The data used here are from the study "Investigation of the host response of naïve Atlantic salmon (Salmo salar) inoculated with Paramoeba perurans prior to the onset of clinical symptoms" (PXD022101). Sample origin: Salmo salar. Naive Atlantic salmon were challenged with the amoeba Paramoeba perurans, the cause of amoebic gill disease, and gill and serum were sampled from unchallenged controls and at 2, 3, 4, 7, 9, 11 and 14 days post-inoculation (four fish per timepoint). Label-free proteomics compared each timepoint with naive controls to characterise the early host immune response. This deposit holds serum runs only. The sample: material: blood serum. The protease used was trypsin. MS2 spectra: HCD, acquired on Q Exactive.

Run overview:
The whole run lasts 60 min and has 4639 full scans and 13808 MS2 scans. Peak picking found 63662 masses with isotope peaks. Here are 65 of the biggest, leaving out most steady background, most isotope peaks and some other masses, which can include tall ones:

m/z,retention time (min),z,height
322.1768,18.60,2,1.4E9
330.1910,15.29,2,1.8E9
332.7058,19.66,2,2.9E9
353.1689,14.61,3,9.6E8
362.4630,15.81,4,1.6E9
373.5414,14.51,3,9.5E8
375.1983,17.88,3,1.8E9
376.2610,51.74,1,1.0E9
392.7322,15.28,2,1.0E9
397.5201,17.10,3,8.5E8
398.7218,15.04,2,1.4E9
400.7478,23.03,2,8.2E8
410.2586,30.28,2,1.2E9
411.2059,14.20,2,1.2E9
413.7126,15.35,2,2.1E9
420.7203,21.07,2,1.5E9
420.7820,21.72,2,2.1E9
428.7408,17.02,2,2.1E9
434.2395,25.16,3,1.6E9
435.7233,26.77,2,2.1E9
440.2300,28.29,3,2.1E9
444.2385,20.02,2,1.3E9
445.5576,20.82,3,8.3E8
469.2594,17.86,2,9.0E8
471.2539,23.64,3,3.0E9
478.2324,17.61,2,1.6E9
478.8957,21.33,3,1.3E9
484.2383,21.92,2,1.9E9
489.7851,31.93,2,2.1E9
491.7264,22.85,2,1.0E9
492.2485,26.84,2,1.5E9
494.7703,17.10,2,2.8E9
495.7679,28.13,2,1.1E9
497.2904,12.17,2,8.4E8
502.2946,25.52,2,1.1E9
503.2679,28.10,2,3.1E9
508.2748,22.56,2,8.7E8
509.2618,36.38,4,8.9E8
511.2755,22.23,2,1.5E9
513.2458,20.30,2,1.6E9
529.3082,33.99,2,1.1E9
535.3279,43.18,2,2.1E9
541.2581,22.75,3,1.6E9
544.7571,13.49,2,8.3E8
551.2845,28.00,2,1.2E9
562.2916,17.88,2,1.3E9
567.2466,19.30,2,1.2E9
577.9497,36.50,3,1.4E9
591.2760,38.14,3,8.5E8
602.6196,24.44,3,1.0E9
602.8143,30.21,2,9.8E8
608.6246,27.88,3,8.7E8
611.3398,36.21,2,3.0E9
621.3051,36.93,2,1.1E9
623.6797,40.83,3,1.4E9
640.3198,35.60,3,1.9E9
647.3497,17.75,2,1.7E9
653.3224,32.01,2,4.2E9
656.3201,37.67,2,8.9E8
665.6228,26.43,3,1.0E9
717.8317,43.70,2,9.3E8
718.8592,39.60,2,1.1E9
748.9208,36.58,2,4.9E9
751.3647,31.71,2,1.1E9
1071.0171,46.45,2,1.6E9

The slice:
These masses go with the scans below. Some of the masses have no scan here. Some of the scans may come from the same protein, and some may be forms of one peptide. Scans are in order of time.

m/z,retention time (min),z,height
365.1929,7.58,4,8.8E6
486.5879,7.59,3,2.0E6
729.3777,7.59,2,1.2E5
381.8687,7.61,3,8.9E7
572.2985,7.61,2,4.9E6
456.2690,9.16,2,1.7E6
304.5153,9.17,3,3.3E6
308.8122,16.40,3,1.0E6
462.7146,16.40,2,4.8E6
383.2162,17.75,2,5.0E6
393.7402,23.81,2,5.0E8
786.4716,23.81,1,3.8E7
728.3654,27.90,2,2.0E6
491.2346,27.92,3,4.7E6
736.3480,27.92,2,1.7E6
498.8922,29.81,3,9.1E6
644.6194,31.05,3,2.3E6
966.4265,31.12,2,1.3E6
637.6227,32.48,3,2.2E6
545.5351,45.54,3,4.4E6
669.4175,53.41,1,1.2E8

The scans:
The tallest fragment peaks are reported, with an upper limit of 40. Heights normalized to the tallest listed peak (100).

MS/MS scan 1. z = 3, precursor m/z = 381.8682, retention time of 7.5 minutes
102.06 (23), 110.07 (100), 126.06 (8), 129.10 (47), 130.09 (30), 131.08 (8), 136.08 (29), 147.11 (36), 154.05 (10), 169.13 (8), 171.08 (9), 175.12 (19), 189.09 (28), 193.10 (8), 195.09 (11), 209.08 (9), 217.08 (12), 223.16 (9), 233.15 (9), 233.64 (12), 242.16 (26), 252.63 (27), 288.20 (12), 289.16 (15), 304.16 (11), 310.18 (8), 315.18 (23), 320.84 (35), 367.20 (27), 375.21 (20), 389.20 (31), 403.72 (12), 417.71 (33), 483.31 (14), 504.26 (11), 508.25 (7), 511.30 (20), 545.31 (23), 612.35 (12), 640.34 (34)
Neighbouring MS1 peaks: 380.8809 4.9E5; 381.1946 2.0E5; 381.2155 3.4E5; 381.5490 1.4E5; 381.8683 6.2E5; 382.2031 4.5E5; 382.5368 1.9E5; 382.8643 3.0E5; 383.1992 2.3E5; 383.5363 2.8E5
Identified fragments:
  102.06 immonium E
  110.07 immonium H
  129.10 y1-H2O
  130.09 y1-NH3
  131.08 a2
  136.08 immonium Y
  147.11 y1
  252.63 y4 2+
  310.18 y2
  315.18 b3
  367.20 y3
  389.20 b7 2+
  417.71 b8 2+
  483.31 a5
  504.26 y4
  511.30 b5
  612.35 a6
  640.34 b6
Top candidate: GTRPVEHGYK (0.99)
Source protein: Fibrinogen alpha chain (LOC106578169, A0A1S3N9Y0)

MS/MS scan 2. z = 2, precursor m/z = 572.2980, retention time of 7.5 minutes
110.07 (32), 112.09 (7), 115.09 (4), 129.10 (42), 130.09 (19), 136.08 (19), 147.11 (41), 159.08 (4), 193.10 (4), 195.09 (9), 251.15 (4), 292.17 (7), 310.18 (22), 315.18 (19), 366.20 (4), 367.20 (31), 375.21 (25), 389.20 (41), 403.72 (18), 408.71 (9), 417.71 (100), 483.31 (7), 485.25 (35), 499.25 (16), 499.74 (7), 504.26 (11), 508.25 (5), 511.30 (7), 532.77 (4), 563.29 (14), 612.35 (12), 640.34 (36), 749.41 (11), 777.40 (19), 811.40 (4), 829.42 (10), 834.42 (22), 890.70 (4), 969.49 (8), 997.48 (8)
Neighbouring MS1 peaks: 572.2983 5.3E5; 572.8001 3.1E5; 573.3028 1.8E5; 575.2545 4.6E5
Same neutral mass as scan 1, in a different charge state and at about the same time. Shared peaks include scan 1's b5, b6, b7 2+, b8 2+, y1, y2, y3 and y4.
Identified fragments:
  110.07 immonium H
  112.09 immonium R-NH3
  129.10 y1-H2O
  130.09 y1-NH3
  136.08 immonium Y
  147.11 y1
  159.08 b2
  195.09 internal-HG
  292.17 y2-H2O
  310.18 y2
  315.18 b3
  367.20 y3
  389.20 b7 2+
  408.71 b8-H2O 2+
  417.71 b8 2+
  483.31 a5
  499.25 b9 2+
  504.26 y4
  511.30 b5
  563.29 precursor-H2O 2+
  612.35 a6
  640.34 b6
  749.41 a7
  777.40 b7
  811.40 y7-H2O
  829.42 y7
  834.42 b8
  969.49 a9
  997.48 b9
Top candidate: GTRPVEHGYK (0.99)
Source protein: Fibrinogen alpha chain (LOC106578169, A0A1S3N9Y0)

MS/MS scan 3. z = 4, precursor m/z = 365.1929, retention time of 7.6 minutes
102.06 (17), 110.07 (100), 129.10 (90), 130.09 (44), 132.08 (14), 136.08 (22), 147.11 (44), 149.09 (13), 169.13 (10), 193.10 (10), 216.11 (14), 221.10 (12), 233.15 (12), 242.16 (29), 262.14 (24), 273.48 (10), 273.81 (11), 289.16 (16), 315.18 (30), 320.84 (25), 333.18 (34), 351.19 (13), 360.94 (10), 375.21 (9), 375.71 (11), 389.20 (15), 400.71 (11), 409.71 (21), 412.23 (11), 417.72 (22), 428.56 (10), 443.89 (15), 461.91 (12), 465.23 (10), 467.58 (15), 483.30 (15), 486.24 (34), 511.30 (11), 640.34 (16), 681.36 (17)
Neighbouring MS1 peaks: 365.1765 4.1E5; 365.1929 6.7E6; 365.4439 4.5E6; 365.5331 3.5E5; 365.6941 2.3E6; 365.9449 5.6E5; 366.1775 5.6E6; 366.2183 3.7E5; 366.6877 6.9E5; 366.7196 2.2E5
Compared with scan 1, this peptide measures about 314.16 Da heavier. The peaks in common include scan 1's b3, b5, b6, b7 2+, b8 2+ and y1. Moved by the same mass, divided by the ion's charge: that scan's y3 to 681.36 (y6 here), y4 2+ to 409.71 (y7 2+ here).
Identified fragments:
  102.06 immonium E
  110.07 immonium H
  129.10 y1-H2O
  130.09 y1-NH3
  136.08 immonium Y
  147.11 y1
  149.09 b3-H2O 2+
  262.14 y2
  273.48 y7 3+
  315.18 b3
  333.18 y3
  360.94 precursor-NH3 4+
  389.20 b7 2+
  400.71 y7-H2O 2+
  409.71 y7 2+
  412.23 b4
  417.72 b8 2+
  465.23 y8-H2O 2+
  467.58 y12 3+
  483.30 a5
  486.24 internal-HGYK
  511.30 b5
  640.34 b6
  681.36 y6
Top candidate: GTRPVEHGYKADK (0.99)
Source protein: Fibrinogen alpha chain (LOC106578169, A0A1S3N9Y0)

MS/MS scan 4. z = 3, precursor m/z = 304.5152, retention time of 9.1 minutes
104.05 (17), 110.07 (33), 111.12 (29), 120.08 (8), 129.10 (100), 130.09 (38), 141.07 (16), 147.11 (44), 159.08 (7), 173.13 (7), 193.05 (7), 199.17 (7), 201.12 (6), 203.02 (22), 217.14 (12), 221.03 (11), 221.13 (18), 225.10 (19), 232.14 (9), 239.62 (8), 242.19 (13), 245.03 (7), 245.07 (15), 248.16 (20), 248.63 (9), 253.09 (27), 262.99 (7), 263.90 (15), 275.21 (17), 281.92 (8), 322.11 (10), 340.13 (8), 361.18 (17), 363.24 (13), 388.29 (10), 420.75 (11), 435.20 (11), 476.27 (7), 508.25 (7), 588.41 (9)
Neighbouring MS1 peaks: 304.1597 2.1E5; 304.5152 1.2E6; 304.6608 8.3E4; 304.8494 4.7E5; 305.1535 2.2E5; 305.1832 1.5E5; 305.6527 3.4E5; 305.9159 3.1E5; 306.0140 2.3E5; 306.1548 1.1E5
Identified fragments:
  110.07 immonium H
  129.10 y1-H2O
  130.09 y1-NH3
  147.11 y1
  159.08 a2
  275.21 y2
  322.11 internal-DHS-H2O
  340.13 internal-DHS
  363.24 y6 2+
  388.29 y3
  420.75 y7 2+
  588.41 y5
Top candidate: ADHSLLKK (0.99)
Source protein: Fibrinogen alpha chain (LOC106578169, A0A1S3N9Y0)

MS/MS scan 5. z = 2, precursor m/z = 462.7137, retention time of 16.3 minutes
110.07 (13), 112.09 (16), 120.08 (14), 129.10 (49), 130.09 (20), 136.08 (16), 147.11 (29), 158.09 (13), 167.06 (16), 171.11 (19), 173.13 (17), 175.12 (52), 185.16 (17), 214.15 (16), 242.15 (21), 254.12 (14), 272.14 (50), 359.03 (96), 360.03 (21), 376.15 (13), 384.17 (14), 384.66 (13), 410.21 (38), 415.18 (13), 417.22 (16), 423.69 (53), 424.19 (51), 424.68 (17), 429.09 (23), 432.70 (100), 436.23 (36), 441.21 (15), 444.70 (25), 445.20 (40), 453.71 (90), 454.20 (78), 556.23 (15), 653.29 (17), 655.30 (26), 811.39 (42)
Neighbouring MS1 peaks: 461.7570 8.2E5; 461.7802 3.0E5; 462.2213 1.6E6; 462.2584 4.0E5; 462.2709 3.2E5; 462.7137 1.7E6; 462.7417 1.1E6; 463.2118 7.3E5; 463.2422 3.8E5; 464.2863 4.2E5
Identified fragments:
  112.09 immonium R-NH3
  158.09 y1-NH3
  175.12 y1
  214.15 a2
  242.15 b2
  272.14 y2-NH3
  417.22 y3
  453.71 precursor-H2O 2+
  454.20 precursor-NH3 2+
Top candidate: QLLDQNR + a calcium ion in place of two protons (+37.947 Da) (site open) (0.90)
Source protein: Fibrinogen alpha chain (LOC106578169, A0A1S3N9Y0)

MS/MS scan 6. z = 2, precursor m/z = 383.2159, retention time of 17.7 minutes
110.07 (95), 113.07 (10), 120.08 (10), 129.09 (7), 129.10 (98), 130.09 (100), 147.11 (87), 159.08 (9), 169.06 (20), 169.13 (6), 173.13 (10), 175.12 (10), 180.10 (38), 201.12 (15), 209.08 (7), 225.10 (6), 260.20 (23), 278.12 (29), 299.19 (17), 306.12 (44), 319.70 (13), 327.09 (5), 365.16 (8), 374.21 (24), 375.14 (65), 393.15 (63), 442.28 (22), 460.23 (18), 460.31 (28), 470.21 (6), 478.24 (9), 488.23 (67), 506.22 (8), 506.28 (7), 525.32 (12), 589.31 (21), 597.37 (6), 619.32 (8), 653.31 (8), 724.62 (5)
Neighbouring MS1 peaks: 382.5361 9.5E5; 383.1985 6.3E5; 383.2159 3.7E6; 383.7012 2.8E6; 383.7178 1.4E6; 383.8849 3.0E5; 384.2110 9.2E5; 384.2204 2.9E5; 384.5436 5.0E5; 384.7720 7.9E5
Identified fragments:
  110.07 immonium H
  129.10 y1-H2O
  130.09 y1-NH3
  147.11 y1
  169.06 b2
  173.13 internal-SL-CO
  201.12 internal-SL
  225.10 internal-HS
  260.20 y2
  278.12 a3
  299.19 y5 2+
  306.12 b3
  365.16 a4
  374.21 precursor-H2O 2+
  375.14 b4-H2O
  393.15 b4
  460.31 y4
  488.23 b5-H2O
  597.37 y5
  619.32 b6
Top candidate: AD[Dehydrated]HSLLK (0.90)
Source protein: Fibrinogen alpha chain (LOC106578169, A0A1S3N9Y0)

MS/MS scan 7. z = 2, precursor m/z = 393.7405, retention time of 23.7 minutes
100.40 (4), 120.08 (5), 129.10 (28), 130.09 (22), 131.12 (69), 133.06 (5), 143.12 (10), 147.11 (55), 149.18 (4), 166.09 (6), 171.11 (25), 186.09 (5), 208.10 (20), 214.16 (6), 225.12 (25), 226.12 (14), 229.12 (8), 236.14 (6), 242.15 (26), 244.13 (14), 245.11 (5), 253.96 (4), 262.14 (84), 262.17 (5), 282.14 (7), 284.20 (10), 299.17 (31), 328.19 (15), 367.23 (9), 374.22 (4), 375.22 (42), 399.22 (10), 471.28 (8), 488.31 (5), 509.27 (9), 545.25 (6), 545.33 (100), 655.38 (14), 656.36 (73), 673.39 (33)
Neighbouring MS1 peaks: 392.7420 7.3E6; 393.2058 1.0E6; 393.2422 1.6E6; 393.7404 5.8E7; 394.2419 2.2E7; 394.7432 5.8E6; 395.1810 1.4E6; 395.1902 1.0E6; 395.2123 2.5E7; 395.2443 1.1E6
Identified fragments:
  129.10 y1-H2O
  130.09 y1-NH3
  143.12 internal-GL-CO
  147.11 y1
  171.11 internal-GL
  186.09 internal-QG
  214.16 a2
  225.12 b2-NH3
  229.12 internal-LD
  236.14 y4-NH3 2+
  242.15 b2
  244.13 y2-H2O
  245.11 y2-NH3
  262.14 y2
  282.14 b3-NH3
  284.20 internal-GLL
  299.17 b3
  328.19 y6-H2O 2+
  375.22 y3
  399.22 internal-GLLD
  488.31 y4
  545.33 y5
  655.38 y6-H2O
  656.36 y6-NH3
  673.39 y6
Top candidate: IQGLLDK (0.99)
Source protein: Fibrinogen alpha chain (LOC106578169, A0A1S3N9Y0)

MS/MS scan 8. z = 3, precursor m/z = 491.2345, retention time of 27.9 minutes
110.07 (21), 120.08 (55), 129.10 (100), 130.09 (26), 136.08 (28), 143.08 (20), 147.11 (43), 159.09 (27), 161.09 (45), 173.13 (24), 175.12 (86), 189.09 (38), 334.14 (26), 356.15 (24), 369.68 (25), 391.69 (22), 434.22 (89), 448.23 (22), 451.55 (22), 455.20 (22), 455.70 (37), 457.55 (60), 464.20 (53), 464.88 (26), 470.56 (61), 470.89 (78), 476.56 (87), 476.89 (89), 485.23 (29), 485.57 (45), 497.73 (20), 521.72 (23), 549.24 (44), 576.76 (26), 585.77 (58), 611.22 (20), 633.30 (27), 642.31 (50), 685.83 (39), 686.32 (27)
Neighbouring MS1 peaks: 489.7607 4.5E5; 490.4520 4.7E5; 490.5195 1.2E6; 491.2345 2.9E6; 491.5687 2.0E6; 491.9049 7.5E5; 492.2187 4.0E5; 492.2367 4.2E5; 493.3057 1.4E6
Identified fragments:
  161.09 a2
  175.12 y1
  189.09 b2
  356.15 b6 2+
  434.22 y3
  457.55 y11 3+
  485.23 precursor-H2O 3+
  485.57 precursor-NH3 3+
  521.72 y8 2+
  549.24 y4
  585.77 y9 2+
  633.30 y10-H2O 2+
  642.31 y10 2+
  685.83 y11 2+
Top candidate: TSIKDQVIDMQR with a calcium ion in place of two protons (+37.947 Da); the site is not settled (0.90)
Source protein: Fibrinogen alpha chain (LOC106578169, A0A1S3N9Y0)

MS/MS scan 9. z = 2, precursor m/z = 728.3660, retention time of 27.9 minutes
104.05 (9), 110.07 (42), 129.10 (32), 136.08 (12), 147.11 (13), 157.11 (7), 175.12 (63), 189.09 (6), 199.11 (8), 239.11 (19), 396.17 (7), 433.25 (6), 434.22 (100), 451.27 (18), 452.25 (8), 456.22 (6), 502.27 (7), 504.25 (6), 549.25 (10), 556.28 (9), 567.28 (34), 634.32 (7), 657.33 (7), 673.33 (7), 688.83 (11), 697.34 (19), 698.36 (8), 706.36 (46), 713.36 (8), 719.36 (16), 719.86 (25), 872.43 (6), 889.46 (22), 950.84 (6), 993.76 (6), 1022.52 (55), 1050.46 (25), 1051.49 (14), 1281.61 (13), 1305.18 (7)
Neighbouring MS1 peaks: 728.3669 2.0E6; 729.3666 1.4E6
Identified fragments:
  104.05 immonium M
  157.11 y1-H2O
  175.12 y1
  189.09 b2
  434.22 y3
  549.25 y4
  567.28 b5
  634.32 y10 2+
  719.36 precursor-H2O 2+
  719.86 precursor-NH3 2+
  872.43 y7-NH3
  889.46 y7
  1022.52 b9
  1281.61 b11
Top candidate: TSIKDQVIDMQR, carrying a sodium ion in place of a proton (+21.982 Da) at an undetermined site (0.40); something else (0.60)
Source protein: Fibrinogen alpha chain (LOC106578169, A0A1S3N9Y0), if the peptide is right

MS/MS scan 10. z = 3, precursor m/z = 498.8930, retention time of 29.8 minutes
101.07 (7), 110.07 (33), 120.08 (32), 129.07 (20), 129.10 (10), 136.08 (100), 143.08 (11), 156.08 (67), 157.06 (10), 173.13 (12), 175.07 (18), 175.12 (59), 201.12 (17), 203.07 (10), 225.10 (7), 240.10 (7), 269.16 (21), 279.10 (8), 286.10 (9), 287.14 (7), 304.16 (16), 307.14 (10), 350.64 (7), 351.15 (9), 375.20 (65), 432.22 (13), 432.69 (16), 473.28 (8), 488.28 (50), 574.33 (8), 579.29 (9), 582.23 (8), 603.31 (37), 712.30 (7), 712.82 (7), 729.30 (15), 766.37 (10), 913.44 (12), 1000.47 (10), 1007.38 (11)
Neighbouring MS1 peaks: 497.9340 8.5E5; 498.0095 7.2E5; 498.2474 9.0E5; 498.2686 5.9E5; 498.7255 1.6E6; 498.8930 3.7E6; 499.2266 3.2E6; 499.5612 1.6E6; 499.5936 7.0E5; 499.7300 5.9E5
Identified fragments:
  101.07 a2
  110.07 immonium H
  120.08 immonium F
  129.07 b2
  136.08 immonium Y
  175.12 y1
  225.10 b3-H2O
  279.10 internal-YD
  287.14 y2-NH3
  304.16 y2
  375.20 y3
  488.28 y4
  582.23 b6
  603.31 y5
  729.30 b7
  766.37 y6
  913.44 y7
  1000.47 y8
  1007.38 b9
Top candidate: AGNDHSFYDLAER (0.99)
Source protein: Fibrinogen alpha chain (LOC106578169, A0A1S3N9Y0)

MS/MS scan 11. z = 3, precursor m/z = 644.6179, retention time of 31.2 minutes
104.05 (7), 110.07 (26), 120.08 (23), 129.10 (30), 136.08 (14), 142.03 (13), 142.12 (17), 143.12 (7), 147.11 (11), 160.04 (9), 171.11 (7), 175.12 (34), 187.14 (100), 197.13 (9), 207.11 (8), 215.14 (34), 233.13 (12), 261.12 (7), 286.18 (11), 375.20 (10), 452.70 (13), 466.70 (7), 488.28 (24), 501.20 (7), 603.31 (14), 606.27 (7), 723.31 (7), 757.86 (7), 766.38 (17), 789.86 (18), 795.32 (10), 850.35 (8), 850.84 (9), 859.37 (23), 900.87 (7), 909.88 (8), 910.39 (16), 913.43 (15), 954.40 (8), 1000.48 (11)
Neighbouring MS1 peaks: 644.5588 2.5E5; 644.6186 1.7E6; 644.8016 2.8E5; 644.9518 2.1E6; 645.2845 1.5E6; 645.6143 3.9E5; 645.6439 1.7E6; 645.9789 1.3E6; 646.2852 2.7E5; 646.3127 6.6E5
Relative to scan 10, this peptide measures about 437.17 Da heavier. The peaks in common include that scan's y1, y3, y4, y5, y6, y7 and y8.
Identified fragments:
  110.07 immonium H
  120.08 immonium F
  136.08 immonium Y
  175.12 y1
  187.14 a2
  197.13 b2-H2O
  215.14 b2
  375.20 y3
  466.70 b9 2+
  488.28 y4
  501.20 b10-H2O 2+
  603.31 y5
  723.31 y12 2+
  766.38 y6
  795.32 b8
  850.35 y15-H2O 2+
  850.84 y15-NH3 2+
  859.37 y15 2+
  900.87 y16-H2O 2+
  909.88 y16 2+
  913.43 y7
  1000.48 y8
Top candidate: LTSNAGNDHSFYDLAER plus a sodium ion in place of a proton (+21.982 Da), site not determined (0.90)
Source protein: Fibrinogen alpha chain (LOC106578169, A0A1S3N9Y0)

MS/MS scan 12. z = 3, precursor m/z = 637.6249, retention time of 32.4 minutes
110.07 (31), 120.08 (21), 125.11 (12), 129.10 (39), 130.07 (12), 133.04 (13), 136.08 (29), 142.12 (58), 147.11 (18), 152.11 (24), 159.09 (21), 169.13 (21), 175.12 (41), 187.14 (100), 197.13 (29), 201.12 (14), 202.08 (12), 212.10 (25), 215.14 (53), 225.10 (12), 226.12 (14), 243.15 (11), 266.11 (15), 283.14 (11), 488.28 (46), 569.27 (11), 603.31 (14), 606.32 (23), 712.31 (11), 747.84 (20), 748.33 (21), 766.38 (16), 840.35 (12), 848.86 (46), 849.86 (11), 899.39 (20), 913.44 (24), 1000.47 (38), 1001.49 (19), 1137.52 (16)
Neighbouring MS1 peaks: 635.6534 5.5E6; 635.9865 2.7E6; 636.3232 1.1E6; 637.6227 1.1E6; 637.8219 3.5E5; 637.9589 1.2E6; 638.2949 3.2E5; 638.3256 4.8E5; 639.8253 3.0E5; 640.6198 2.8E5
Relative to scan 11, this peptide measures about 20.98 Da lighter. The peaks in common include that scan's b2, y1, y4, y5, y6, y7 and y8. Shifted by that mass, divided by the ion's charge: scan 11's y15 2+ to 848.86, y16 2+ to 899.39.
Identified fragments:
  110.07 immonium H
  120.08 immonium F
  136.08 immonium Y
  175.12 y1
  187.14 a2
  197.13 b2-H2O
  215.14 b2
  225.10 internal-HS
  488.28 y4
  569.27 y9 2+
  603.31 y5
  712.31 y12 2+
  747.84 y13 2+
  748.33 y13 2+ isotope
  766.38 y6
  840.35 y15-NH3 2+
  848.86 y15 2+
  899.39 y16 2+
  913.44 y7
  1000.47 y8
  1137.52 y9
Top candidate: LTSN[Deamidated]AGNDHSFYDLAER (0.95)
Source protein: Fibrinogen alpha chain (LOC106578169, A0A1S3N9Y0)

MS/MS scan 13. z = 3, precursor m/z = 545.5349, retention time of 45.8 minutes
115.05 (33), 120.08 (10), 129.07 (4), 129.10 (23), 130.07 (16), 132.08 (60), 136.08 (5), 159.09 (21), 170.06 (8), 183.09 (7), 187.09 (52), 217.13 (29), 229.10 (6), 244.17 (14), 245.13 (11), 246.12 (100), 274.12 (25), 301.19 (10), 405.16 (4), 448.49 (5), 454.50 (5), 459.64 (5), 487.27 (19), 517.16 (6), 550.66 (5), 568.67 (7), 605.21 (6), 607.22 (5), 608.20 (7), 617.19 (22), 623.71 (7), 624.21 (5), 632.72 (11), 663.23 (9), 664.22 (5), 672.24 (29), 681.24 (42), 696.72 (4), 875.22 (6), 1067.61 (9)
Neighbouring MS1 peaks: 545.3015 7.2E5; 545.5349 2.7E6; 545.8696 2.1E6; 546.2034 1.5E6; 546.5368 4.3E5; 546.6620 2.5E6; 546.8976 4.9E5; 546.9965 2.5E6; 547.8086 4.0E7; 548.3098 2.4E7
Identified fragments:
  120.08 immonium F
  129.10 y1-H2O
  159.09 immonium W
  217.13 internal-PF-CO
  244.17 y2
  245.13 internal-PF
  246.12 a2
  274.12 b2
  301.19 y3
  405.16 internal-PFC[Carbamidomethyl]
  454.50 y11 3+
  487.27 y4
  550.66 y9-NH3 2+
  607.22 internal-PFC[Carbamidomethyl]SD
  623.71 y10-H2O 2+
  624.21 y10-NH3 2+
  632.72 y10 2+
  672.24 y11-H2O 2+
  681.24 y11 2+
Top candidate: SWPFC[Carbamidomethyl]SDDDWGPK with a calcium ion in place of two protons (+37.947 Da); the site is not settled (0.40); something else (0.60)
Source protein: Fibrinogen alpha chain (LOC106578169, A0A1S3N9Y0), if the peptide is right

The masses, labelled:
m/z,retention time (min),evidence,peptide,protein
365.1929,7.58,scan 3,GTRPVEHGYKADK,Fibrinogen alpha chain (A0A1S3N9Y0)
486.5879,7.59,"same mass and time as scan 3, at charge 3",GTRPVEHGYKADK,Fibrinogen alpha chain (A0A1S3N9Y0)
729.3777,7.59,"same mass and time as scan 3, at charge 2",GTRPVEHGYKADK,Fibrinogen alpha chain (A0A1S3N9Y0)
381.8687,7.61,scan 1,GTRPVEHGYK,Fibrinogen alpha chain (A0A1S3N9Y0)
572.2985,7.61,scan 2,GTRPVEHGYK,Fibrinogen alpha chain (A0A1S3N9Y0)
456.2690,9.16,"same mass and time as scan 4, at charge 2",ADHSLLKK,Fibrinogen alpha chain (A0A1S3N9Y0)
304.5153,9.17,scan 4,ADHSLLKK,Fibrinogen alpha chain (A0A1S3N9Y0)
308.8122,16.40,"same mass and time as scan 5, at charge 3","QLLDQNR and a calcium ion in place of two protons (+37.947 Da), position not fixed by the fragments",Fibrinogen alpha chain (A0A1S3N9Y0)
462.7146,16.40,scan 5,QLLDQNR with a calcium ion in place of two protons (+37.947 Da) (unlocalised),Fibrinogen alpha chain (A0A1S3N9Y0)
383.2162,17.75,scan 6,AD[Dehydrated]HSLLK,Fibrinogen alpha chain (A0A1S3N9Y0)
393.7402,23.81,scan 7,IQGLLDK,Fibrinogen alpha chain (A0A1S3N9Y0)
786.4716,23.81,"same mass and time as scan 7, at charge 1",IQGLLDK,Fibrinogen alpha chain (A0A1S3N9Y0)
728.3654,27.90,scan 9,"TSIKDQVIDMQR plus a sodium ion in place of a proton (+21.982 Da), site not determined (only a guess)","Fibrinogen alpha chain (A0A1S3N9Y0), if the peptide is right"
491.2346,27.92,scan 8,"TSIKDQVIDMQR and a calcium ion in place of two protons (+37.947 Da), position not fixed by the fragments",Fibrinogen alpha chain (A0A1S3N9Y0)
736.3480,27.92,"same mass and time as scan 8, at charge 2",TSIKDQVIDMQR + a calcium ion in place of two protons (+37.947 Da) (site open),Fibrinogen alpha chain (A0A1S3N9Y0)
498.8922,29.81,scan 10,AGNDHSFYDLAER,Fibrinogen alpha chain (A0A1S3N9Y0)
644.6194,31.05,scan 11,LTSNAGNDHSFYDLAER with a sodium ion in place of a proton (+21.982 Da); the site is not settled,Fibrinogen alpha chain (A0A1S3N9Y0)
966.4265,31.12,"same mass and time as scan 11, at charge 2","LTSNAGNDHSFYDLAER, carrying a sodium ion in place of a proton (+21.982 Da) at an undetermined site",Fibrinogen alpha chain (A0A1S3N9Y0)
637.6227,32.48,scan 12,LTSN[Deamidated]AGNDHSFYDLAER,Fibrinogen alpha chain (A0A1S3N9Y0)
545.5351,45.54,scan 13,SWPFC[Carbamidomethyl]SDDDWGPK with a calcium ion in place of two protons (+37.947 Da) (unlocalised) (only a guess),"Fibrinogen alpha chain (A0A1S3N9Y0), if the peptide is right"
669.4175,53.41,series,"likely an ethoxylated polymer, one of a series with steps of C2H4O",-

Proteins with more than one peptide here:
- Scans 1, 2, 3, 4, 5, 6, 7, 8, 10, 11 and 12: 9 peptides of Fibrinogen alpha chain (LOC106578169, A0A1S3N9Y0). These scans cover residues 30-42, 67-81, 87-93, 114-130 and 154-165 of its 503 residues. Scans 9 and 13 may belong here too.